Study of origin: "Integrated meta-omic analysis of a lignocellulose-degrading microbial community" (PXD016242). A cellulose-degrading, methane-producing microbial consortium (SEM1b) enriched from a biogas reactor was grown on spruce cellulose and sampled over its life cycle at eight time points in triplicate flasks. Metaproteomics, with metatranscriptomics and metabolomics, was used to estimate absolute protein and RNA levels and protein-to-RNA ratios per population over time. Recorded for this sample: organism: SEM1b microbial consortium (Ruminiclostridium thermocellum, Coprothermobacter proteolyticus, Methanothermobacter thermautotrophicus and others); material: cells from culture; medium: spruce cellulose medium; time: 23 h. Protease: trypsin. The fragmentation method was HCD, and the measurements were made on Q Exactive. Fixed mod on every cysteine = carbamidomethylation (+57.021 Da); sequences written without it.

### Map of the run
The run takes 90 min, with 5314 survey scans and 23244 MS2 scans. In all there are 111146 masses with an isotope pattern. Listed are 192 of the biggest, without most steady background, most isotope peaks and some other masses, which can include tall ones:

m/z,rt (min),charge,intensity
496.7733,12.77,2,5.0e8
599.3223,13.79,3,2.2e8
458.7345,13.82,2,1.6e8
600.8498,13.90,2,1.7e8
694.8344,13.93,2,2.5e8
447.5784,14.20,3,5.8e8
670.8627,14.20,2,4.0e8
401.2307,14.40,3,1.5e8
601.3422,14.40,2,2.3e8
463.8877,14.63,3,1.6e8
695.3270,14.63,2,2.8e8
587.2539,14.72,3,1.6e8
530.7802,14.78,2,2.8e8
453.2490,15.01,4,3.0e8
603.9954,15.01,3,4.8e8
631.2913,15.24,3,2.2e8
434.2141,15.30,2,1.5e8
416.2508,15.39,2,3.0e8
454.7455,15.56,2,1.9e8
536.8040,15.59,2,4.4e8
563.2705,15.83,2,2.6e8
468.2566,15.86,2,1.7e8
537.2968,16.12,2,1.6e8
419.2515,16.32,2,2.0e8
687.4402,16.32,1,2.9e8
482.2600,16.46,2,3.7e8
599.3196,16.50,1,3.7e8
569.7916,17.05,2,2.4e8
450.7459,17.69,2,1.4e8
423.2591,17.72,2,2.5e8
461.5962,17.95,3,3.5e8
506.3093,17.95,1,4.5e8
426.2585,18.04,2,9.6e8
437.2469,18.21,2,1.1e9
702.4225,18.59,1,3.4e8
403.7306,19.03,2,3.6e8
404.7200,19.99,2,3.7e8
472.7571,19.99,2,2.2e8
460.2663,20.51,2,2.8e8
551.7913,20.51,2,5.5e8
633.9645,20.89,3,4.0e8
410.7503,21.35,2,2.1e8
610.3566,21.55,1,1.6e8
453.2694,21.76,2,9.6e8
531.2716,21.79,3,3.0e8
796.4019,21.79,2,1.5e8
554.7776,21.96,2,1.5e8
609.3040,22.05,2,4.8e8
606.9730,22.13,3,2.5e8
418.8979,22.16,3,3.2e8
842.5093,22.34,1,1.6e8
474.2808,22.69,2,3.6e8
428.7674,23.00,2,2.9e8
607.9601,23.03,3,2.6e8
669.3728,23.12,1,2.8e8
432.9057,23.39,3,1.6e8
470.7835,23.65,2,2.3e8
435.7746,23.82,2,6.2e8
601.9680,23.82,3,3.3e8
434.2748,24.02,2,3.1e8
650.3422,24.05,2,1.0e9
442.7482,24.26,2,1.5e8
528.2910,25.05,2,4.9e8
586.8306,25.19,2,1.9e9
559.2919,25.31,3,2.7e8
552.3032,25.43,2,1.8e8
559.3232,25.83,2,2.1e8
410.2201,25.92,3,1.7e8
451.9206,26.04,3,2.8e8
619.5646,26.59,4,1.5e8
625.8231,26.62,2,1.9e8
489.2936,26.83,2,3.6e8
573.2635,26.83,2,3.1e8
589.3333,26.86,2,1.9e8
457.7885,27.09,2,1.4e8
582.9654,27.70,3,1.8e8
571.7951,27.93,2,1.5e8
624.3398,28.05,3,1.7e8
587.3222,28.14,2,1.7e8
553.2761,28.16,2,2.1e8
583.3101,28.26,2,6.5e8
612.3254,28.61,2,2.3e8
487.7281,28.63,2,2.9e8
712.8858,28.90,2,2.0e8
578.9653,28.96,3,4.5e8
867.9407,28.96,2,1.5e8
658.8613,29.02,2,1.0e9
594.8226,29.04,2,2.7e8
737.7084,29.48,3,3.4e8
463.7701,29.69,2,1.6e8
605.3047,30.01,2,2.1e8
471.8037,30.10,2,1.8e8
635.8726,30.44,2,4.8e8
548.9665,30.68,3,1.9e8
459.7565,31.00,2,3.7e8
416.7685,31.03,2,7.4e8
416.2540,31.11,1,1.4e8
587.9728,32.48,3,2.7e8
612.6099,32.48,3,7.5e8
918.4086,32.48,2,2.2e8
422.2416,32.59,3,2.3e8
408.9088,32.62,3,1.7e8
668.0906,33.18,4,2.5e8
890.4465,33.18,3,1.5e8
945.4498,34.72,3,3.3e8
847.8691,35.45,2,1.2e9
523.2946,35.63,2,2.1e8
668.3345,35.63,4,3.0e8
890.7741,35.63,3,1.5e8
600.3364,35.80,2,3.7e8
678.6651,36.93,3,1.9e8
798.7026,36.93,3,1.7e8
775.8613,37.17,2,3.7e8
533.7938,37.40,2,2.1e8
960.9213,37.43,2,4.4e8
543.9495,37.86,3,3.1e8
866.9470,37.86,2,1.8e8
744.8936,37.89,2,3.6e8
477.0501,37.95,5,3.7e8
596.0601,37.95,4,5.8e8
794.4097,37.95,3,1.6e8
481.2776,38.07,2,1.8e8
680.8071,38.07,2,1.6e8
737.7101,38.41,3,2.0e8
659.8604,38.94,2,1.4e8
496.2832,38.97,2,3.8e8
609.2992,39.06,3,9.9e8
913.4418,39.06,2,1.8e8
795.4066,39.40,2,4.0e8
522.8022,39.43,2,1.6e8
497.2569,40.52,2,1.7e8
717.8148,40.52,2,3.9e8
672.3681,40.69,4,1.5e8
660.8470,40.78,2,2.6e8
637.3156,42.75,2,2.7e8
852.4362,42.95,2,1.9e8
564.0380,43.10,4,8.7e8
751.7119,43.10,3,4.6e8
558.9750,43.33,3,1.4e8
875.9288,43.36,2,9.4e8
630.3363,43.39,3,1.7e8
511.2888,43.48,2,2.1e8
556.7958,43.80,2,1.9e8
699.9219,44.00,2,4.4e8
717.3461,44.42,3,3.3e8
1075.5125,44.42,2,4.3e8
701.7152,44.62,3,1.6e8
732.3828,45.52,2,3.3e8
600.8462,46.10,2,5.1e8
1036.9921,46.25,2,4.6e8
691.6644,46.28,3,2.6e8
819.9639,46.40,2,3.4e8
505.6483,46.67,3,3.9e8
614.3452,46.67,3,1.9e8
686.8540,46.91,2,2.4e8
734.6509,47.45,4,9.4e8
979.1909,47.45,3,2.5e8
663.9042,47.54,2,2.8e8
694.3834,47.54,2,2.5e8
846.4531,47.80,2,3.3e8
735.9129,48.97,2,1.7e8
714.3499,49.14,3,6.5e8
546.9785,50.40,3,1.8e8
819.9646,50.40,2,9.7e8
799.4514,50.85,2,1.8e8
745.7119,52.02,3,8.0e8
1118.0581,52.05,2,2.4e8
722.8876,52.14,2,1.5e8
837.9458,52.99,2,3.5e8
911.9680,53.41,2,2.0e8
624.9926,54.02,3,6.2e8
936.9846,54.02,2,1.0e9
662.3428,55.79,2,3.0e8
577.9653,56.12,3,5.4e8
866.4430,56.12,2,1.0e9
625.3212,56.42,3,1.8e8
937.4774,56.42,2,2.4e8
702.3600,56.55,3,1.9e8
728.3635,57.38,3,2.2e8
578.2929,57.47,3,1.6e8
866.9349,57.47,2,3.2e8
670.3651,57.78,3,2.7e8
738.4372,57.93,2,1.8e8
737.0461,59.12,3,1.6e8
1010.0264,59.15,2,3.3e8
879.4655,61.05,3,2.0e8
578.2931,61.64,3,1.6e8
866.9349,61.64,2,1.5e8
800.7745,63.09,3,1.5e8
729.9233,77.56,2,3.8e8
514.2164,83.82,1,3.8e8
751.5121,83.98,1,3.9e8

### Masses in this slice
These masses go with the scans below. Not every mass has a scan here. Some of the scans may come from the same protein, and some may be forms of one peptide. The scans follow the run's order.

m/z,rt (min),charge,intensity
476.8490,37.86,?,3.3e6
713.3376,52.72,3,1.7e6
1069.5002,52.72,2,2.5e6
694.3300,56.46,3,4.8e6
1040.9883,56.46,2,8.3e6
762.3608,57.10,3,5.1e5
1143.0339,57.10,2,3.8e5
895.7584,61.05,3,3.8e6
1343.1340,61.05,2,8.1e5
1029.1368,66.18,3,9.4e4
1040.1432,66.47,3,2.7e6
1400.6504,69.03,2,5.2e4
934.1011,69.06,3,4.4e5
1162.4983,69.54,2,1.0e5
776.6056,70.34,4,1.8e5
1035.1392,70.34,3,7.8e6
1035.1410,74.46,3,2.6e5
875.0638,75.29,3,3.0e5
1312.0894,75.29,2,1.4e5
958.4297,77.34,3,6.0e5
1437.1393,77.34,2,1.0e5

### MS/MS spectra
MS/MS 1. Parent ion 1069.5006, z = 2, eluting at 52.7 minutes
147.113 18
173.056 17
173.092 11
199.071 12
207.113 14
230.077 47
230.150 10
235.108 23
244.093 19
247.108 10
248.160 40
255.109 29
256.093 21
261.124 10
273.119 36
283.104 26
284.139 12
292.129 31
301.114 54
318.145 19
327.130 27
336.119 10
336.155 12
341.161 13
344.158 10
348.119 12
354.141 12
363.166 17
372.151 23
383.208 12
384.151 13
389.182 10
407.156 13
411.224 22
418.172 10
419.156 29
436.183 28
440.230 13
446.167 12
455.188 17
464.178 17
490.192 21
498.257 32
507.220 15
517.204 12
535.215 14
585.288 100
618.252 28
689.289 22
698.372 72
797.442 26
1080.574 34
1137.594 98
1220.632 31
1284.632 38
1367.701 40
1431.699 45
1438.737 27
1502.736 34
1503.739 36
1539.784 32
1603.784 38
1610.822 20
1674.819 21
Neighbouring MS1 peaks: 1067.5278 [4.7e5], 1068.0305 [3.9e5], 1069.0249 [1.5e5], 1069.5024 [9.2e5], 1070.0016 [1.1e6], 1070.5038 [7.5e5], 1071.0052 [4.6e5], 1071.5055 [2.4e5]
Fragment assignments: 147.113 = y1+ +K; 248.160 = y2+ +T; 411.224 = y3+ +Y; 498.257 = y4+ +S; 585.288 = y5+ +S; 698.372 = y6+ +I; 797.442 = y7+ +V; 1080.574 = y9+ +PW; 1137.594 = y10+ +G; 1284.632 = y11+ +M[Oxidation]; 1431.699 = y12+ +F; 1502.736 = y13+ +A; 1603.784 = y14+ +T; 1674.819 = y15+ +A; 173.056 = b2+ +GD; 230.077 = b3+ +G; 301.114 = b4+ +A; 464.178 = b5+ +Y; 535.215 = b6+ +A; 230.150 = y2-H2O+; 1220.632 = y11-CH4SO+; 1367.701 = y12-CH4SO+; 1438.737 = y13-CH4SO+; 1539.784 = y14-CH4SO+; 1610.822 = y15-CH4SO+; 283.104 = b4-H2O+; 446.167 = b5-H2O+; 517.204 = b6-H2O+; 618.252 = b7-H2O+; 689.289 = b8-H2O+; 273.119 = a4+; 436.183 = a5+; 507.220 = a6+; 173.092 = internal AT; 207.113 = internal AY-CO; 235.108 = internal AY; 244.093 = internal DGA; 284.139 = internal PW; 292.129 = internal GAY; 318.145 = internal YAT-H2O; 336.155 = internal YAT; 341.161 = internal GPW; 363.166 = internal GAYA; 383.208 = internal PWV; 407.156 = internal DGAY; 440.230 = internal GPWV; 1503.739 = y13+ iso1
Best match: GDGAYATAFM[Oxidation]GPWVISSYTK
Confidence: almost certain, 99%
Close rivals: none close
Protein: Extracellular solute-binding protein family 1 (Cthe_1020, A3DE73, Acetivibrio thermocellus)

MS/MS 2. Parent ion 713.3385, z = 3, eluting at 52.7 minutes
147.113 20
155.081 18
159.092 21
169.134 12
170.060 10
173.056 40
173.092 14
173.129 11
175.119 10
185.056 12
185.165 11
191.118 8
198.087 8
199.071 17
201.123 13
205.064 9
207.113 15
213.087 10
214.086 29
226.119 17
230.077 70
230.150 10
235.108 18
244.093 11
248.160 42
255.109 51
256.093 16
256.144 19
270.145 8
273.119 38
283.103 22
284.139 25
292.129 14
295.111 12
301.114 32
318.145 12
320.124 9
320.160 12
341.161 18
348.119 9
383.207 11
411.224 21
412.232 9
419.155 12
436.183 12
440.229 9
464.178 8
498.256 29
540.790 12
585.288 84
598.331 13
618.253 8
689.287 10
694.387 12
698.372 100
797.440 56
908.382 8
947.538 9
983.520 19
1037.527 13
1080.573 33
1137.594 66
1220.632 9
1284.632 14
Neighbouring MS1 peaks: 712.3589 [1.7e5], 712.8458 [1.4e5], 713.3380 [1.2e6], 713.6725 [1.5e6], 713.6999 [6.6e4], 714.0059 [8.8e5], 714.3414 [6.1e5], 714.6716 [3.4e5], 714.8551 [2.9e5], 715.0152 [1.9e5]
Same neutral mass as scan 1, at another charge and at about the same time. The peaks in common include scan 1's y3+, y4+, y5+, y6+, y7+, y9+, y10+ and y11+.
Fragment assignments: 147.113 = y1+ +K; 248.160 = y2+ +T; 411.224 = y3+ +Y; 498.256 = y4+ +S; 585.288 = y5+ +S; 698.372 = y6+ +I; 797.440 = y7+ +V; 983.520 = y8+ +W; 1080.573 = y9+ +P; 540.790 = y9++; 1137.594 = y10+ +G; 1284.632 = y11+ +M[Oxidation]; 173.056 = b2+ +GD; 230.077 = b3+ +G; 301.114 = b4+ +A; 464.178 = b5+ +Y; 230.150 = y2-H2O+; 284.139 = y5-H2O++; 1220.632 = y11-CH4SO+; 283.103 = b4-H2O+; 618.253 = b7-H2O+; 689.287 = b8-H2O+; 273.119 = a4+; 436.183 = a5+; 155.081 = internal GP; 173.092 = internal AT; 173.129 = internal IS-CO; 201.123 = internal IS; 205.064 = internal M[Oxidation]G; 207.113 = internal AY-CO; 235.108 = internal AY; 244.093 = internal DGA; 292.129 = internal GAY; 295.111 = internal FM[Oxidation]; 320.160 = internal TAF; 341.161 = internal GPW; 383.207 = internal PWV; 440.229 = internal GPWV; 159.092 = Imm-W
Best match: GDGAYATAFM[Oxidation]GPWVISSYTK
Confidence: almost certain, 99%
Close rivals: none close
Protein: Extracellular solute-binding protein family 1 (Cthe_1020, A3DE73, Acetivibrio thermocellus)

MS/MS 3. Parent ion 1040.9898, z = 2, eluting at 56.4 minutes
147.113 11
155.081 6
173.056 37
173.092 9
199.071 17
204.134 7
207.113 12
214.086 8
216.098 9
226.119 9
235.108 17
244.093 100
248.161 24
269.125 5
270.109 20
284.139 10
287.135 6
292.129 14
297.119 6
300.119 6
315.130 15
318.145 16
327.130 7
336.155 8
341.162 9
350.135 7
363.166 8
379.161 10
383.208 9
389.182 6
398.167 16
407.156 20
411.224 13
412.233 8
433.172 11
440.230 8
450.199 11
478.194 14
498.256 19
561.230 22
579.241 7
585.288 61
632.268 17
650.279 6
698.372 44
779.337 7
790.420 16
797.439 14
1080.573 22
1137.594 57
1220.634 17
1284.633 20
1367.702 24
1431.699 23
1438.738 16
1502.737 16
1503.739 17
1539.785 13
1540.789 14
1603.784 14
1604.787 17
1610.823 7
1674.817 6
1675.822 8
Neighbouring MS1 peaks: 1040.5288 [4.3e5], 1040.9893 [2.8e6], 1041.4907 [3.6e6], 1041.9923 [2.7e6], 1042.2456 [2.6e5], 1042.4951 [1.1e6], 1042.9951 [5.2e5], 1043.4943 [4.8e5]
Compared with scan 1, the neutral mass is about 57.02 Da lighter. Shared peaks include scan 1's y7+, y9+, y10+, y11+, y12+, y13+, y14+ and y15+. Moved by the same mass: that scan's b3+ to 173.056 (b2+ here), b4+ to 244.093 (b3+ here), b5+ to 407.156 (b4+ here), b6+ to 478.194 (b5+ here).
Fragment assignments: 147.113 = y1+ +K; 248.161 = y2+ +T; 411.224 = y3+ +Y; 498.256 = y4+ +S; 585.288 = y5+ +S; 698.372 = y6+ +I; 797.439 = y7+ +V; 1080.573 = y9+ +PW; 1137.594 = y10+ +G; 1284.633 = y11+ +M[Oxidation]; 1431.699 = y12+ +F; 1502.737 = y13+ +A; 1603.784 = y14+ +T; 1674.817 = y15+ +A; 173.056 = b2+ +DG; 244.093 = b3+ +A; 407.156 = b4+ +Y; 478.194 = b5+ +A; 579.241 = b6+ +T; 650.279 = b7+ +A; 1220.634 = y11-CH4SO+; 1367.702 = y12-CH4SO+; 1438.738 = y13-CH4SO+; 1539.785 = y14-CH4SO+; 1610.823 = y15-CH4SO+; 561.230 = b6-H2O+; 632.268 = b7-H2O+; 779.337 = b8-H2O+; 216.098 = a3+; 379.161 = a4+; 450.199 = a5+; 155.081 = internal GP; 173.092 = internal AT; 207.113 = internal AY-CO; 235.108 = internal AY; 284.139 = internal PW; 292.129 = internal GAY; 318.145 = internal YAT-H2O; 336.155 = internal YAT; 341.162 = internal GPW; 363.166 = internal GAYA; 383.208 = internal PWV; 440.230 = internal GPWV; 1503.739 = y13+ iso1; 1540.789 = y14-CH4SO+ iso1; 1604.787 = y14+ iso1; 1675.822 = y15+ iso1
Best match: DGAYATAFM[Oxidation]GPWVISSYTK
Confidence: almost certain, 99%
Close rivals: none close
Protein: Extracellular solute-binding protein family 1 (Cthe_1020, A3DE73, Acetivibrio thermocellus)

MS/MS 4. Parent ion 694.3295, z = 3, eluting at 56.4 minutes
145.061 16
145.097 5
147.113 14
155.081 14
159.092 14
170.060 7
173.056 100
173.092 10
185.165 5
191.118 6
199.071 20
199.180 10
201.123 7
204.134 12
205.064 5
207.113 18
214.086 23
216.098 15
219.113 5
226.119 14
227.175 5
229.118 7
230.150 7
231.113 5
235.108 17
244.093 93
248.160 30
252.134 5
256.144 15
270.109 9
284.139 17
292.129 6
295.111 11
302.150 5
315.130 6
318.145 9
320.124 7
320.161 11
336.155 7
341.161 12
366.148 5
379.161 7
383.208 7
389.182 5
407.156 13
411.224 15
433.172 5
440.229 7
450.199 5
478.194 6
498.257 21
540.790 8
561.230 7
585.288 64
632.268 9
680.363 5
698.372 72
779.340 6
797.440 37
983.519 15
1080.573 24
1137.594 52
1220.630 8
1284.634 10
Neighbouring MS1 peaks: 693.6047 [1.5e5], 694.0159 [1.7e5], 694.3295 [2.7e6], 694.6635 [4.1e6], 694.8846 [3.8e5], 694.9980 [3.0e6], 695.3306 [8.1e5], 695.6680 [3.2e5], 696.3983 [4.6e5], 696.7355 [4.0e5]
The same neutral mass as scan 3, at another charge and at about the same time. The peaks in common include scan 3's y3+, y4+, y5+, y6+, y7+, y9+, y10+ and y11+.
Fragment assignments: 147.113 = y1+ +K; 248.160 = y2+ +T; 411.224 = y3+ +Y; 498.257 = y4+ +S; 585.288 = y5+ +S; 698.372 = y6+ +I; 797.440 = y7+ +V; 983.519 = y8+ +W; 1080.573 = y9+ +P; 540.790 = y9++; 1137.594 = y10+ +G; 1284.634 = y11+ +M[Oxidation]; 173.056 = b2+ +DG; 244.093 = b3+ +A; 407.156 = b4+ +Y; 478.194 = b5+ +A; 230.150 = y2-H2O+; 284.139 = y5-H2O++; 680.363 = y6-H2O+; 1220.630 = y11-CH4SO+; 561.230 = b6-H2O+; 632.268 = b7-H2O+; 779.340 = b8-H2O+; 145.061 = a2+; 216.098 = a3+; 379.161 = a4+; 450.199 = a5+; 145.097 = internal AT-CO; 155.081 = internal GP; 173.092 = internal AT; 191.118 = internal AF-CO; 201.123 = internal IS; 205.064 = internal M[Oxidation]G; 207.113 = internal AY-CO; 219.113 = internal AF; 235.108 = internal AY; 292.129 = internal GAY; 295.111 = internal FM[Oxidation]; 302.150 = internal TAF-H2O; 318.145 = internal YAT-H2O; 320.161 = internal TAF; 336.155 = internal YAT; 341.161 = internal GPW; 366.148 = internal AFM[Oxidation]; 383.208 = internal PWV; 440.229 = internal GPWV; 159.092 = Imm-W
Best match: DGAYATAFM[Oxidation]GPWVISSYTK
Confidence: almost certain, 99%
Close rivals: none close
Protein: Extracellular solute-binding protein family 1 (Cthe_1020, A3DE73, Acetivibrio thermocellus)

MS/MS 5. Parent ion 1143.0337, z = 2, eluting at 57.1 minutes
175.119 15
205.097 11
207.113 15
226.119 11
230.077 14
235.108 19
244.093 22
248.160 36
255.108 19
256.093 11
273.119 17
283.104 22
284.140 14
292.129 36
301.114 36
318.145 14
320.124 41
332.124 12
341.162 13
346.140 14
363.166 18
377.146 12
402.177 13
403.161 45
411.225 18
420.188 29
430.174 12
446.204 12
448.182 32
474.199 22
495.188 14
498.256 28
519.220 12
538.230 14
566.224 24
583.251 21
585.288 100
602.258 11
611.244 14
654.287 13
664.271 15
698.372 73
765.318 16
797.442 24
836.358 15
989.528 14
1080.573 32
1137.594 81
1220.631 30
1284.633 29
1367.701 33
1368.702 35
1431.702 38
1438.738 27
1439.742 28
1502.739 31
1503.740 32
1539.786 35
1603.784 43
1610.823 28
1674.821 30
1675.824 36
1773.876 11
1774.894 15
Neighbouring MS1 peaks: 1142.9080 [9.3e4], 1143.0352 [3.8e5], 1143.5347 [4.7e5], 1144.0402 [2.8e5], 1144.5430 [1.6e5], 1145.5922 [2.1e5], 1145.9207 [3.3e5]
Against scan 2, the neutral mass is about 147.06 Da heavier. Shared peaks include scan 2's y3+, y4+, y5+, y6+, y7+, y9+, y10+ and y11+. Shifted by that mass: that scan's b2+ to 320.124 (b3+ here), b3+ to 377.146 (b4+ here), b4+ to 448.182 (b5+ here), b5+ to 611.244 (b6+ here).
Fragment assignments: 248.160 = y2+ +TK; 411.225 = y3+ +Y; 498.256 = y4+ +S; 585.288 = y5+ +S; 698.372 = y6+ +I; 797.442 = y7+ +V; 1080.573 = y9+ +PW; 1137.594 = y10+ +G; 1284.633 = y11+ +M[Oxidation]; 1431.702 = y12+ +F; 1502.739 = y13+ +A; 1603.784 = y14+ +T; 1674.821 = y15+ +A; 205.097 = b2+ +FG; 320.124 = b3+ +D; 377.146 = b4+ +G; 448.182 = b5+ +A; 611.244 = b6+ +Y; 1220.631 = y11-CH4SO+; 1367.701 = y12-CH4SO+; 1438.738 = y13-CH4SO+; 1539.786 = y14-CH4SO+; 1610.823 = y15-CH4SO+; 1773.876 = y16-CH4SO+; 430.174 = b5-H2O+; 664.271 = b7-H2O+; 765.318 = b8-H2O+; 836.358 = b9-H2O+; 292.129 = a3+; 420.188 = a5+; 583.251 = a6+; 207.113 = internal AY-CO; 230.077 = internal GDG; 235.108 = internal AY; 244.093 = internal DGA; 284.140 = internal PW; 301.114 = internal GDGA; 341.162 = internal GPW; 363.166 = internal GAYA; 1368.702 = y12-CH4SO+ iso1; 1439.742 = y13-CH4SO+ iso1; 1503.740 = y13+ iso1; 1675.824 = y15+ iso1; 1774.894 = y16-CH4SO+ iso1
Best match: FGDGAYATAFM[Oxidation]GPWVISSYTK
Confidence: almost certain, 99%
Close rivals: none close
Protein: Extracellular solute-binding protein family 1 (Cthe_1020, A3DE73, Acetivibrio thermocellus)

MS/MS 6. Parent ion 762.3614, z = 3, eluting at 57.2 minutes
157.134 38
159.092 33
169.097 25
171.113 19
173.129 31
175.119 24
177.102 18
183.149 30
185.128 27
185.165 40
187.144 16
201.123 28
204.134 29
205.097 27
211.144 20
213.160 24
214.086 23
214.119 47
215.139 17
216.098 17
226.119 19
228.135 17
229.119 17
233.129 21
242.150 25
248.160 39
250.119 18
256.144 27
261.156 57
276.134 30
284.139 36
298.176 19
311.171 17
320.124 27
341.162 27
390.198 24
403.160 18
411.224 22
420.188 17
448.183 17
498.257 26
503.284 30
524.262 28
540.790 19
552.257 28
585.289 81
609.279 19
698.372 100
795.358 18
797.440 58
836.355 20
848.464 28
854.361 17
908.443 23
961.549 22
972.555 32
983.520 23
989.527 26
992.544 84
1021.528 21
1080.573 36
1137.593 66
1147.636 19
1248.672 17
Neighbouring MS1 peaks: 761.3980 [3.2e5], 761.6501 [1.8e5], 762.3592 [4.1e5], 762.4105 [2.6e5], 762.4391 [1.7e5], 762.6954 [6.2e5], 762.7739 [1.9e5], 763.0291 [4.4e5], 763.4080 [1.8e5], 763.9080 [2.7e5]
Same neutral mass as scan 5, at another charge and at about the same time. Recurring here: scan 5's y2+, y3+, y4+, y5+, y6+, y7+, y9+ and y10+.
Fragment assignments: 248.160 = y2+ +TK; 411.224 = y3+ +Y; 498.257 = y4+ +S; 585.289 = y5+ +S; 698.372 = y6+ +I; 797.440 = y7+ +V; 983.520 = y8+ +W; 1080.573 = y9+ +P; 540.790 = y9++; 1137.593 = y10+ +G; 205.097 = b2+ +FG; 320.124 = b3+ +D; 448.183 = b5+ +GA; 854.361 = b9+; 284.139 = y5-H2O++; 836.355 = b9-H2O+; 177.102 = a2+; 420.188 = a5+; 341.162 = internal GPW; 159.092 = Imm-W
Best match: FGDGAYATAFM[Oxidation]GPWVISSYTK
Confidence: almost certain, 99%
Close rivals: none close
Protein: Extracellular solute-binding protein family 1 (Cthe_1020, A3DE73, Acetivibrio thermocellus)

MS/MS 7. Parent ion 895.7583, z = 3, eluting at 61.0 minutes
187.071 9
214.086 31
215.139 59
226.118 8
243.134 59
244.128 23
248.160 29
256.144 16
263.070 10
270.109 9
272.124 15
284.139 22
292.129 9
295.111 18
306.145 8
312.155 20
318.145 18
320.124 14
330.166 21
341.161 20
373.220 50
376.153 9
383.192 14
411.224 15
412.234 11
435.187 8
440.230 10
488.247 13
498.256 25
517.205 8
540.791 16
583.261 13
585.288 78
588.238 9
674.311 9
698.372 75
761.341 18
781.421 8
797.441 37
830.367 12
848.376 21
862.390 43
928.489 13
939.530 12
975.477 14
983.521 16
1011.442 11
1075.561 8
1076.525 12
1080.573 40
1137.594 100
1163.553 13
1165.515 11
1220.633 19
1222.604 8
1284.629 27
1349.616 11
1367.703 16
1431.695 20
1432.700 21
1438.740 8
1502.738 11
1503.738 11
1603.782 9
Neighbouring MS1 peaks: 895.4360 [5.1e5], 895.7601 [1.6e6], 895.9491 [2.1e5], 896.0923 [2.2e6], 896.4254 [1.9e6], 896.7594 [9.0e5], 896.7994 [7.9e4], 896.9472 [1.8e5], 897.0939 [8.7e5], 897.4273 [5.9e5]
Against scan 6, the neutral mass is about 400.19 Da heavier. Shared peaks include that scan's y4+, y5+, y6+, y7+, y8+, y9+, y9++ and y10+. Shifted by that mass: that scan's b5+ to 848.376 (b9+ here).
Fragment assignments: 248.160 = y2+ +TK; 411.224 = y3+ +Y; 498.256 = y4+ +S; 585.288 = y5+ +S; 698.372 = y6+ +I; 797.441 = y7+ +V; 983.521 = y8+ +W; 1080.573 = y9+ +P; 540.791 = y9++; 1137.594 = y10+ +G; 1284.629 = y11+ +M[Oxidation]; 1431.695 = y12+ +F; 1502.738 = y13+ +A; 1603.782 = y14+ +T; 243.134 = b2+ +IE; 330.166 = b3+ +S; 848.376 = b9+; 1011.442 = b10+ +Y; 284.139 = y5-H2O++; 1220.633 = y11-CH4SO+; 1367.703 = y12-CH4SO+; 1438.740 = y13-CH4SO+; 312.155 = b3-H2O+; 383.192 = b4-H2O+; 830.367 = b9-H2O+; 1165.515 = b12-H2O+; 215.139 = a2+; 226.118 = internal ATA-H2O; 244.128 = internal ATA; 292.129 = internal GAY; 295.111 = internal FM[Oxidation]; 306.145 = internal SAF; 320.124 = internal FGD; 341.161 = internal GPW; 435.187 = internal ESAF; 440.230 = internal GPWV; 1432.700 = y12+ iso1; 1503.738 = y13+ iso1
Best match: IESAFGDGAYATAFM[Oxidation]GPWVISSYTK
Confidence: almost certain, 99%
Close rivals: none close
Protein: Extracellular solute-binding protein family 1 (Cthe_1020, A3DE73, Acetivibrio thermocellus)

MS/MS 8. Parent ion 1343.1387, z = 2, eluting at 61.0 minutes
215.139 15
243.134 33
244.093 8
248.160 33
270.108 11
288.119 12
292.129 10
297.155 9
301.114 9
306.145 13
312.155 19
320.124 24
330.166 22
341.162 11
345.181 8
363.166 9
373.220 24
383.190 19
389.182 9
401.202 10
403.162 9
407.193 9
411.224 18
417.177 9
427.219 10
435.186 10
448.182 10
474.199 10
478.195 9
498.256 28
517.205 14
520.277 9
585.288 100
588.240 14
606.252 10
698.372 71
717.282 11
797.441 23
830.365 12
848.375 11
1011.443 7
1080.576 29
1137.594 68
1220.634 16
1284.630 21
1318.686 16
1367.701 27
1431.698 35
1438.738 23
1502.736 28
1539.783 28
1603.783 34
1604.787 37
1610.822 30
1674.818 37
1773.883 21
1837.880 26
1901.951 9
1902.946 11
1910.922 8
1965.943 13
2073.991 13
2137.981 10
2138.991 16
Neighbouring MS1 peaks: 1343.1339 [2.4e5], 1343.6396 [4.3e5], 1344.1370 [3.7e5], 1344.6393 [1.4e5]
Same neutral mass as scan 7, in a different charge state and at about the same time. Recurring here: scan 7's y6+, y7+, y9+, y10+, y11+, y12+, y13+ and y14+.
Fragment assignments: 248.160 = y2+ +TK; 411.224 = y3+ +Y; 498.256 = y4+ +S; 585.288 = y5+ +S; 698.372 = y6+ +I; 797.441 = y7+ +V; 1080.576 = y9+ +PW; 1137.594 = y10+ +G; 1284.630 = y11+ +M[Oxidation]; 1431.698 = y12+ +F; 1502.736 = y13+ +A; 1603.783 = y14+ +T; 1674.818 = y15+ +A; 1837.880 = y16+ +Y; 1965.943 = y18+ +GA; 2137.981 = y20+ +GD; 243.134 = b2+ +IE; 330.166 = b3+ +S; 401.202 = b4+ +A; 848.375 = b9+; 1011.443 = b10+ +Y; 1220.634 = y11-CH4SO+; 1367.701 = y12-CH4SO+; 1438.738 = y13-CH4SO+; 1539.783 = y14-CH4SO+; 1610.822 = y15-CH4SO+; 1773.883 = y16-CH4SO+; 1901.951 = y18-CH4SO+; 2073.991 = y20-CH4SO+; 312.155 = b3-H2O+; 383.190 = b4-H2O+; 830.365 = b9-H2O+; 215.139 = a2+; 244.093 = internal DGA; 270.108 = internal ESA-H2O; 288.119 = internal ESA; 292.129 = internal GAY; 301.114 = internal GDGA; 306.145 = internal SAF; 320.124 = internal FGD; 341.162 = internal GPW; 363.166 = internal SAFG; 407.193 = internal AYAT; 435.186 = internal ESAF; 1604.787 = y14+ iso1; 1902.946 = y18-CH4SO+ iso1; 2138.991 = y20+ iso1
Best match: IESAFGDGAYATAFM[Oxidation]GPWVISSYTK
Confidence: almost certain, 99%
Close rivals: none close
Protein: Extracellular solute-binding protein family 1 (Cthe_1020, A3DE73, Acetivibrio thermocellus)

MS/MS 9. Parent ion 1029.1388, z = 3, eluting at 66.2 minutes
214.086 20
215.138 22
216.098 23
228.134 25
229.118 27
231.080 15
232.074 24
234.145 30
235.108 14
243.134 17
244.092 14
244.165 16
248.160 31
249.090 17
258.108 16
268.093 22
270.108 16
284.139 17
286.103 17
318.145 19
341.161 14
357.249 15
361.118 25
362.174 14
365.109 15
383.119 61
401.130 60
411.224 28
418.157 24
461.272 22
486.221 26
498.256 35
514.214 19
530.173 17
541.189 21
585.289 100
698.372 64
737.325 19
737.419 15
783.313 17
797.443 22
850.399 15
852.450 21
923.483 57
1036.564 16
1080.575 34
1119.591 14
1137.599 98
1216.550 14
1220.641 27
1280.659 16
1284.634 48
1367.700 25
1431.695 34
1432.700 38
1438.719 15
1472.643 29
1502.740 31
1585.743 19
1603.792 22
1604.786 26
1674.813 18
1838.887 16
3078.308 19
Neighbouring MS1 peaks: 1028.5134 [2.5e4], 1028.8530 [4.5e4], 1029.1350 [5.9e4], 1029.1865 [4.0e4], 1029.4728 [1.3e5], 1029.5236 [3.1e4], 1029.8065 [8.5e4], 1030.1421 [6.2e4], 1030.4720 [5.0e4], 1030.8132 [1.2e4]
Fragment assignments: none made
Best match: not identified

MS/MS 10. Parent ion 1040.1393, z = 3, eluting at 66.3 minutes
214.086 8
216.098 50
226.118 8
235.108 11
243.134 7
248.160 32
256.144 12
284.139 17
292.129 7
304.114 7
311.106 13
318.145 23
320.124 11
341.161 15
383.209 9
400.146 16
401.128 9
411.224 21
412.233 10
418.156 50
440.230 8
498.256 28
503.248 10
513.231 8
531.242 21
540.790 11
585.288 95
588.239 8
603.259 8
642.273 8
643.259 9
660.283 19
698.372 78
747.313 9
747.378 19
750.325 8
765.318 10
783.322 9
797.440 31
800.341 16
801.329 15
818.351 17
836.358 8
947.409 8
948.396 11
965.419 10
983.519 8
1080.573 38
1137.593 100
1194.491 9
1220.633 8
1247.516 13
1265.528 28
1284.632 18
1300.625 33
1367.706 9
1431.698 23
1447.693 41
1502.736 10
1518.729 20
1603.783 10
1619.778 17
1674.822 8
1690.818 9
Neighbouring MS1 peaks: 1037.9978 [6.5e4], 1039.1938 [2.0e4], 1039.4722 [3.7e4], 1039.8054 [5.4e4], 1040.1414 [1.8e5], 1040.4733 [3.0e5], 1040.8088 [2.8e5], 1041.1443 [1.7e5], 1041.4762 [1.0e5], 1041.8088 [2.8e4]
Against scan 8, the neutral mass is about 433.13 Da heavier. Recurring here: that scan's y2+, y3+, y4+, y5+, y6+, y7+, y9+ and y10+.
Fragment assignments: 248.160 = y2+ +TK; 411.224 = y3+ +Y; 498.256 = y4+ +S; 585.288 = y5+ +S; 698.372 = y6+ +I; 797.440 = y7+ +V; 983.519 = y8+ +W; 1080.573 = y9+ +P; 540.790 = y9++; 1137.593 = y10+ +G; 1300.625 = y11+ +M[Dioxidation]; 1447.693 = y12+ +F; 1518.729 = y13+ +A; 1619.778 = y14+ +T; 1690.818 = y15+ +A; 216.098 = b2+ +NT; 418.156 = b4+ +SD; 531.242 = b5+ +I; 660.283 = b6+ +E; 747.313 = b7+ +S; 818.351 = b8+ +A; 965.419 = b9+ +F; 1194.491 = b12+ +GDG; 1265.528 = b13+ +A; 284.139 = y5-H2O++; 400.146 = b4-H2O+; 401.128 = b4-NH3+; 513.231 = b5-H2O+; 642.273 = b6-H2O+; 643.259 = b6-NH3+; 800.341 = b8-H2O+; 801.329 = b8-NH3+; 947.409 = b9-H2O+; 948.396 = b9-NH3+; 1247.516 = b13-H2O+; 503.248 = a5+; 235.108 = internal AY; 243.134 = internal IE; 292.129 = internal GAY; 304.114 = internal TSD; 311.106 = internal FM[Dioxidation]; 320.124 = internal FGD; 341.161 = internal GPW; 383.209 = internal PWV; 440.230 = internal GPWV
Best match: NTSDIESAFGDGAYATAFM[Dioxidation]GPWVISSYTK
Confidence: highly likely, 90%
Close rivals: none close
Protein: Extracellular solute-binding protein family 1 (Cthe_1020, A3DE73, Acetivibrio thermocellus)

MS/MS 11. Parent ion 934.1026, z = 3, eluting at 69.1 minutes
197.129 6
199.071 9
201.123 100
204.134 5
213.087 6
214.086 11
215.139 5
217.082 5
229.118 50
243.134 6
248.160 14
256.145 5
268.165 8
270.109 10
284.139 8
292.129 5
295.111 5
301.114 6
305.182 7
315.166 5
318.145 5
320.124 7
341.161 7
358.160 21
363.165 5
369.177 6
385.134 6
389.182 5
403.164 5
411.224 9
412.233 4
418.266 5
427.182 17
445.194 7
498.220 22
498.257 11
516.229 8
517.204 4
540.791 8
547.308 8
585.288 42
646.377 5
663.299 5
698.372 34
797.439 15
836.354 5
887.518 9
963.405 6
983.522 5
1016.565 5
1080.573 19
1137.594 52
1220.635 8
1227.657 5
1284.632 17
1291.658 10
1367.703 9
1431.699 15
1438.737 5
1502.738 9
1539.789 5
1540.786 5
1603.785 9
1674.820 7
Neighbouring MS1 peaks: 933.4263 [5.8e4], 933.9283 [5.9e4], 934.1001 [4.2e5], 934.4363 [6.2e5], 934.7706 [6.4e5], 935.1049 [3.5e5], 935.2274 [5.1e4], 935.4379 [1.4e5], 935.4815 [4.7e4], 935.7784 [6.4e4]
Against scan 8, this peptide measures about 115.02 Da heavier. Shared peaks include scan 8's y7+, y9+, y10+, y11+, y12+, y13+, y14+ and y15+. Moved by the same mass: that scan's b2+ to 358.160 (b3+ here), b3+ to 445.194 (b4+ here), b4+ to 516.229 (b5+ here), b9+ to 963.405 (b10+ here).
Fragment assignments: 248.160 = y2+ +TK; 411.224 = y3+ +Y; 498.257 = y4+ +S; 585.288 = y5+ +S; 698.372 = y6+ +I; 797.439 = y7+ +V; 983.522 = y8+ +W; 1080.573 = y9+ +P; 540.791 = y9++; 1137.594 = y10+ +G; 1284.632 = y11+ +M[Oxidation]; 1431.699 = y12+ +F; 1502.738 = y13+ +A; 1603.785 = y14+ +T; 1674.820 = y15+ +A; 229.118 = b2+ +DI; 358.160 = b3+ +E; 445.194 = b4+ +S; 516.229 = b5+ +A; 663.299 = b6+ +F; 963.405 = b10+; 284.139 = y5-H2O++; 1220.635 = y11-CH4SO+; 1367.703 = y12-CH4SO+; 1438.737 = y13-CH4SO+; 1539.789 = y14-CH4SO+; 427.182 = b4-H2O+; 498.220 = b5-H2O+; 201.123 = a2+; 199.071 = internal ES-H2O; 215.139 = internal IE-CO; 217.082 = internal ES; 243.134 = internal IE; 292.129 = internal GAY; 295.111 = internal FM[Oxidation]; 301.114 = internal GDGA; 320.124 = internal FGD; 341.161 = internal GPW; 363.165 = internal SAFG; 1540.786 = y14-CH4SO+ iso1
Best match: DIESAFGDGAYATAFM[Oxidation]GPWVISSYTK
Confidence: almost certain, 99%
Close rivals: none close
Protein: Extracellular solute-binding protein family 1 (Cthe_1020, A3DE73, Acetivibrio thermocellus)

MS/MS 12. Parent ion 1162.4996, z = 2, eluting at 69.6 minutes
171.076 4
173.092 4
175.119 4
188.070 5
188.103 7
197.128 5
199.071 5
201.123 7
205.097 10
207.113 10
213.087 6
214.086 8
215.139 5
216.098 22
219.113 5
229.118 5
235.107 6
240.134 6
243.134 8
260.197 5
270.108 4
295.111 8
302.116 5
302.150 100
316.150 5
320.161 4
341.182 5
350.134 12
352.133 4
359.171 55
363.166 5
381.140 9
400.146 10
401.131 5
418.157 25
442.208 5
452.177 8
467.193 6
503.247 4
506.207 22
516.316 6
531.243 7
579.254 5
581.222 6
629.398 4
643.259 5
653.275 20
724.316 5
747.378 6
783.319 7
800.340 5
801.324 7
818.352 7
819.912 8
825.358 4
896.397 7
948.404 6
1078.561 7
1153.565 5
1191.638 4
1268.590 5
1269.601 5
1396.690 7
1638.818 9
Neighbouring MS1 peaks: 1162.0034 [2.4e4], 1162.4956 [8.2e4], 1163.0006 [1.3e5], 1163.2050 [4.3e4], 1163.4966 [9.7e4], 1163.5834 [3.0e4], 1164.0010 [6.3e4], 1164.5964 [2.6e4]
Compared with scan 10, the neutral mass is about 794.41 Da lighter. Recurring here: scan 10's b2+, b4+, b5+ and b8+. Shifted by that mass: that scan's y11+ to 506.207 (y4+ here), y12+ to 653.275 (y5+ here), y13+ to 724.316 (y6+ here), y14+ to 825.358 (y7+ here), y15+ to 896.397 (y8+ here).
Fragment assignments: 205.097 = y1+ +W; 302.150 = y2+ +P; 359.171 = y3+ +G; 506.207 = y4+ +M[Oxidation]; 653.275 = y5+ +F; 724.316 = y6+ +A; 825.358 = y7+ +T; 896.397 = y8+ +A; 216.098 = b2+ +NT; 418.157 = b4+ +SD; 531.243 = b5+ +I; 818.352 = b8+ +ESA; 442.208 = y4-CH4SO+; 199.071 = b2-NH3+; 400.146 = b4-H2O+; 401.131 = b4-NH3+; 643.259 = b6-NH3+; 800.340 = b8-H2O+; 801.324 = b8-NH3+; 188.103 = a2+; 503.247 = a5+; 173.092 = internal AT; 201.123 = internal DI-CO; 207.113 = internal AY-CO; 215.139 = internal IE-CO; 219.113 = internal AF; 229.118 = internal DI; 235.107 = internal AY; 243.134 = internal IE; 295.111 = internal FM[Oxidation]; 302.116 = internal M[Oxidation]GP; 316.150 = internal SDI; 320.161 = internal TAF; 352.133 = internal FM[Oxidation]G; 363.166 = internal SAFG; 467.193 = internal TAFM[Oxidation]
Best match: NTSDIESAFGDGAYATAFM[Oxidation]GPW
Confidence: almost certain, 99%
Close rivals: none close
Protein: Extracellular solute-binding protein family 1 (Cthe_1020, A3DE73, Acetivibrio thermocellus)

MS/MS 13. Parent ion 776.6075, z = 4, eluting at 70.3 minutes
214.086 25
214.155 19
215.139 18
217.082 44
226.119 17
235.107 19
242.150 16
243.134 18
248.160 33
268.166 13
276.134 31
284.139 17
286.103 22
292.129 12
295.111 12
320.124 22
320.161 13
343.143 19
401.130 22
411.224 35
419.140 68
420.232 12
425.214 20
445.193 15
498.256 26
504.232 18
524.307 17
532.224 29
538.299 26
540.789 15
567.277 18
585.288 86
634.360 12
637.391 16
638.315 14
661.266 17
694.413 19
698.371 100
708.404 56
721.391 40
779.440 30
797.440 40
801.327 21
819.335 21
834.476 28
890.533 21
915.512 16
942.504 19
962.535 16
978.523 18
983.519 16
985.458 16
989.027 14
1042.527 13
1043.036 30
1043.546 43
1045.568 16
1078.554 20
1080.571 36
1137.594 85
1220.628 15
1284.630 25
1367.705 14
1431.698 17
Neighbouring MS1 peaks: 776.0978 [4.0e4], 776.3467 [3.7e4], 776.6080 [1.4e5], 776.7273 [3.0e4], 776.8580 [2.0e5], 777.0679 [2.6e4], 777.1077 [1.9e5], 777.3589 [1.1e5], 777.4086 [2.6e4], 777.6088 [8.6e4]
Relative to scan 11, the neutral mass is about 303.11 Da heavier. Shared peaks include that scan's y6+, y7+, y8+, y9+, y9++, y10+, y11+ and y12+. Shifted by that mass: that scan's b2+ to 532.224 (b5+ here), b3+ to 661.266 (b6+ here), b5+ to 819.335 (b8+ here).
Fragment assignments: 248.160 = y2+ +TK; 411.224 = y3+ +Y; 498.256 = y4+ +S; 585.288 = y5+ +S; 698.371 = y6+ +I; 797.440 = y7+ +V; 983.519 = y8+ +W; 1080.571 = y9+ +P; 540.789 = y9++; 1137.594 = y10+ +G; 1284.630 = y11+ +M[Oxidation]; 1431.698 = y12+ +F; 217.082 = b2+ +N[Deamidated]T; 419.140 = b4+ +SD; 532.224 = b5+ +I; 661.266 = b6+ +E; 819.335 = b8+ +SA; 567.277 = y5-H2O+; 284.139 = y5-H2O++; 1220.628 = y11-CH4SO+; 1367.705 = y12-CH4SO+; 286.103 = b3-H2O+; 401.130 = b4-H2O+; 801.327 = b8-H2O+; 504.232 = a5+; 215.139 = internal IE-CO; 235.107 = internal AY; 243.134 = internal IE; 276.134 = internal AFG; 292.129 = internal GAY; 295.111 = internal FM[Oxidation]; 320.124 = internal FGD; 320.161 = internal TAF; 445.193 = internal SDIE
Best match: N[Deamidated]TSDIESAFGDGAYATAFM[Oxidation]GPWVISSYTK
Confidence: highly likely, 95%
Close rivals: none close
Protein: Extracellular solute-binding protein family 1 (Cthe_1020, A3DE73, Acetivibrio thermocellus)

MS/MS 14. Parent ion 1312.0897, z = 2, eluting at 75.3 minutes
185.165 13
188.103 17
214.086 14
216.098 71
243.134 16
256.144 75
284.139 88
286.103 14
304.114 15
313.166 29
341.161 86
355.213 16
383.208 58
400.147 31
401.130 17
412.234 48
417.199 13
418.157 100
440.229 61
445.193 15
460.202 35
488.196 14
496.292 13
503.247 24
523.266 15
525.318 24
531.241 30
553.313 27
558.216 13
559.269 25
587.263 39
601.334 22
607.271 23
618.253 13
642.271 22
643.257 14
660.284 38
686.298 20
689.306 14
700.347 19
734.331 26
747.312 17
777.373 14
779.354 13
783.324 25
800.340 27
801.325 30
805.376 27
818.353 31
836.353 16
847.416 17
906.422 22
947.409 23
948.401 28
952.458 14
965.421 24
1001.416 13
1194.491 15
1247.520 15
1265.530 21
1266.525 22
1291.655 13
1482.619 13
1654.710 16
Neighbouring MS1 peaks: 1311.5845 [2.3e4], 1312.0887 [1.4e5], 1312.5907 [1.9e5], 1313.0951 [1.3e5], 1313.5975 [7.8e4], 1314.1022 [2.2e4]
Against scan 12, the neutral mass is about 299.18 Da heavier. Recurring here: that scan's b2+, b4+, b5+ and b8+. Shifted by that mass: that scan's y2+ to 601.334 (y5+ here), y5+ to 952.458 (y8+ here).
Fragment assignments: 601.334 = y5+; 952.458 = y8+ +FM[Oxidation]G; 216.098 = b2+ +NT; 418.157 = b4+ +SD; 531.241 = b5+ +I; 660.284 = b6+ +E; 747.312 = b7+ +S; 818.353 = b8+ +A; 965.421 = b9+ +F; 1194.491 = b12+ +GDG; 1265.530 = b13+ +A; 286.103 = b3-NH3+; 400.147 = b4-H2O+; 401.130 = b4-NH3+; 642.271 = b6-H2O+; 643.257 = b6-NH3+; 800.340 = b8-H2O+; 801.325 = b8-NH3+; 947.409 = b9-H2O+; 948.401 = b9-NH3+; 1247.520 = b13-H2O+; 188.103 = a2+; 503.247 = a5+; 304.114 = internal TSD; 341.161 = internal GPW; 383.208 = internal PWV; 417.199 = internal TSDI; 440.229 = internal GPWV; 445.193 = internal SDIE; 488.196 = internal M[Oxidation]GPW; 496.292 = internal PWVI; 1266.525 = b13+ iso1
Best match: NTSDIESAFGDGAYATAFM[Oxidation]GPWVIS
Confidence: almost certain, 99%
Close rivals: none close
Protein: Extracellular solute-binding protein family 1 (Cthe_1020, A3DE73, Acetivibrio thermocellus)

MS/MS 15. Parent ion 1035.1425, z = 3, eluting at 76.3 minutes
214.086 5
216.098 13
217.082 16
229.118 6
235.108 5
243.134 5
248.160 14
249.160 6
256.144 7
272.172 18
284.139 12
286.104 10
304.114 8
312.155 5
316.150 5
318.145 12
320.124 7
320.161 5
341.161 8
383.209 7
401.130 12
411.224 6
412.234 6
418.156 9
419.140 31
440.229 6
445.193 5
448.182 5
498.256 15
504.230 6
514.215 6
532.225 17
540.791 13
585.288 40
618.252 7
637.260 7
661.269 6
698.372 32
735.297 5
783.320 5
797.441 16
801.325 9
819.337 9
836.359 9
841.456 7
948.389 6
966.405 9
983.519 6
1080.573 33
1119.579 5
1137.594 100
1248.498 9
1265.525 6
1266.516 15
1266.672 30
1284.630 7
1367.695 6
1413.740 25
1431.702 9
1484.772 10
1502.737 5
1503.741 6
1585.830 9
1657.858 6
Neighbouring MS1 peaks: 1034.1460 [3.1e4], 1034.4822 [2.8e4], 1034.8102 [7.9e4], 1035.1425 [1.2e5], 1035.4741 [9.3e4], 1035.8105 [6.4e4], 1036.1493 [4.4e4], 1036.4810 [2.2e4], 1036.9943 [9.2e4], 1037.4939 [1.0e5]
The same neutral mass as scan 13, in a different charge state, but 6 min later. The peaks in common include that scan's y6+, y7+, y8+, y9+, y9++, y10+, y11+ and y12+.
Fragment assignments: 248.160 = y2+ +TK; 411.224 = y3+ +Y; 498.256 = y4+ +S; 585.288 = y5+ +S; 698.372 = y6+ +I; 797.441 = y7+ +V; 983.519 = y8+ +W; 1080.573 = y9+ +P; 540.791 = y9++; 1137.594 = y10+ +G; 1284.630 = y11+ +M[Oxidation]; 1431.702 = y12+ +F; 1502.737 = y13+ +A; 217.082 = b2+ +N[Deamidated]T; 304.114 = b3+ +S; 419.140 = b4+ +D; 532.225 = b5+ +I; 661.269 = b6+ +E; 819.337 = b8+ +SA; 966.405 = b9+ +F; 1266.516 = b13+; 284.139 = y5-H2O++; 1119.579 = y10-H2O+; 1367.695 = y12-CH4SO+; 286.104 = b3-H2O+; 401.130 = b4-H2O+; 514.215 = b5-H2O+; 801.325 = b8-H2O+; 948.389 = b9-H2O+; 1248.498 = b13-H2O+; 504.230 = a5+; 229.118 = internal DI; 235.108 = internal AY; 243.134 = internal IE; 316.150 = internal SDI; 320.124 = internal FGD; 320.161 = internal TAF; 341.161 = internal GPW; 383.209 = internal PWV; 440.229 = internal GPWV; 445.193 = internal SDIE; 1503.741 = y13+ iso1
Best match: N[Deamidated]TSDIESAFGDGAYATAFM[Oxidation]GPWVISSYTK
Confidence: almost certain, 98%
Close rivals: none close
Protein: Extracellular solute-binding protein family 1 (Cthe_1020, A3DE73, Acetivibrio thermocellus)

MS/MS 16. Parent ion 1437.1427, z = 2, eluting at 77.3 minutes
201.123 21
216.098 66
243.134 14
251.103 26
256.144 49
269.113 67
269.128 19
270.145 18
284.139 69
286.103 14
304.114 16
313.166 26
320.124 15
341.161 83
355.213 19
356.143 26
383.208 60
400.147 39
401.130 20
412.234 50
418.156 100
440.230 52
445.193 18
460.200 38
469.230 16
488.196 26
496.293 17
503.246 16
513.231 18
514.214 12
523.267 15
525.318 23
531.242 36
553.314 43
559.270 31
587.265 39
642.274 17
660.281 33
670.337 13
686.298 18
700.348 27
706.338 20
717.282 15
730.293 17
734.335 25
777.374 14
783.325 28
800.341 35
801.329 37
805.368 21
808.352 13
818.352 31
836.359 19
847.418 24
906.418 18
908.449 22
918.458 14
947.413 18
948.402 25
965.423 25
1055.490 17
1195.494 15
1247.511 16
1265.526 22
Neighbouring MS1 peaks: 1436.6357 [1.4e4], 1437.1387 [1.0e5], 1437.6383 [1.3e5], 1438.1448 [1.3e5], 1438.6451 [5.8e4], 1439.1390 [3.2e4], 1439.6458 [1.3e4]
Against scan 14, the neutral mass is about 250.11 Da heavier. Recurring here: that scan's b2+, b4+, b5+, b6+, b8+, b9+ and b13+.
Fragment assignments: 269.113 = y2+ +SY; 356.143 = y3+ +S; 469.230 = y4+ +I; 908.449 = y8+; 1055.490 = y9+ +M[Oxidation]; 216.098 = b2+ +NT; 418.156 = b4+ +SD; 531.242 = b5+ +I; 660.281 = b6+ +E; 818.352 = b8+ +SA; 965.423 = b9+ +F; 1265.526 = b13+; 251.103 = y2-H2O+; 286.103 = b3-NH3+; 400.147 = b4-H2O+; 401.130 = b4-NH3+; 513.231 = b5-H2O+; 514.214 = b5-NH3+; 642.274 = b6-H2O+; 730.293 = b7-NH3+; 800.341 = b8-H2O+; 801.329 = b8-NH3+; 947.413 = b9-H2O+; 948.402 = b9-NH3+; 1247.511 = b13-H2O+; 503.246 = a5+; 201.123 = internal IS; 243.134 = internal IE; 256.144 = internal PW-CO; 284.139 = internal PW; 304.114 = internal TSD; 320.124 = internal FGD; 341.161 = internal GPW; 383.208 = internal PWV; 440.230 = internal GPWV; 445.193 = internal SDIE; 488.196 = internal M[Oxidation]GPW; 496.293 = internal PWVI
Best match: NTSDIESAFGDGAYATAFM[Oxidation]GPWVISSY
Confidence: highly likely, 90%
Close rivals: none close
Protein: Extracellular solute-binding protein family 1 (Cthe_1020, A3DE73, Acetivibrio thermocellus)

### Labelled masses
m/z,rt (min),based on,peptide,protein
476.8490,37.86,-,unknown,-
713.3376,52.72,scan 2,GDGAYATAFM[Oxidation]GPWVISSYTK,Extracellular solute-binding protein family 1 (A3DE73)
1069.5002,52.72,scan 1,GDGAYATAFM[Oxidation]GPWVISSYTK,Extracellular solute-binding protein family 1 (A3DE73)
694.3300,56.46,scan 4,DGAYATAFM[Oxidation]GPWVISSYTK,Extracellular solute-binding protein family 1 (A3DE73)
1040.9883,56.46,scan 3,DGAYATAFM[Oxidation]GPWVISSYTK,Extracellular solute-binding protein family 1 (A3DE73)
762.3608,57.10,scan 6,FGDGAYATAFM[Oxidation]GPWVISSYTK,Extracellular solute-binding protein family 1 (A3DE73)
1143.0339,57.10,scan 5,FGDGAYATAFM[Oxidation]GPWVISSYTK,Extracellular solute-binding protein family 1 (A3DE73)
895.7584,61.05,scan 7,IESAFGDGAYATAFM[Oxidation]GPWVISSYTK,Extracellular solute-binding protein family 1 (A3DE73)
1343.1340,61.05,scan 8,IESAFGDGAYATAFM[Oxidation]GPWVISSYTK,Extracellular solute-binding protein family 1 (A3DE73)
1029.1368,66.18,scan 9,unknown,-
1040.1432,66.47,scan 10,NTSDIESAFGDGAYATAFM[Dioxidation]GPWVISSYTK,Extracellular solute-binding protein family 1 (A3DE73)
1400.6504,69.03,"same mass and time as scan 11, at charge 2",DIESAFGDGAYATAFM[Oxidation]GPWVISSYTK,Extracellular solute-binding protein family 1 (A3DE73)
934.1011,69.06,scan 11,DIESAFGDGAYATAFM[Oxidation]GPWVISSYTK,Extracellular solute-binding protein family 1 (A3DE73)
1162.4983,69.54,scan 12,NTSDIESAFGDGAYATAFM[Oxidation]GPW,Extracellular solute-binding protein family 1 (A3DE73)
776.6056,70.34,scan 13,N[Deamidated]TSDIESAFGDGAYATAFM[Oxidation]GPWVISSYTK,Extracellular solute-binding protein family 1 (A3DE73)
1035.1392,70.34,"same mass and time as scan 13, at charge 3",N[Deamidated]TSDIESAFGDGAYATAFM[Oxidation]GPWVISSYTK,Extracellular solute-binding protein family 1 (A3DE73)
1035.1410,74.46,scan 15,N[Deamidated]TSDIESAFGDGAYATAFM[Oxidation]GPWVISSYTK,Extracellular solute-binding protein family 1 (A3DE73)
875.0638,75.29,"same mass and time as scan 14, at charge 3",NTSDIESAFGDGAYATAFM[Oxidation]GPWVIS,Extracellular solute-binding protein family 1 (A3DE73)
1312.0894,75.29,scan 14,NTSDIESAFGDGAYATAFM[Oxidation]GPWVIS,Extracellular solute-binding protein family 1 (A3DE73)
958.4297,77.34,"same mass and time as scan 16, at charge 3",NTSDIESAFGDGAYATAFM[Oxidation]GPWVISSY,Extracellular solute-binding protein family 1 (A3DE73)
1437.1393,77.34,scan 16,NTSDIESAFGDGAYATAFM[Oxidation]GPWVISSY,Extracellular solute-binding protein family 1 (A3DE73)

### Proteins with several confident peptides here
- Scans 1, 2, 3, 4, 5, 6, 7, 8, 10, 11, 12, 13, 14, 15 and 16: 9 peptides of Extracellular solute-binding protein family 1 (Cthe_1020, A3DE73, Acetivibrio thermocellus). These scans cover residues 275-303 of its 459 residues.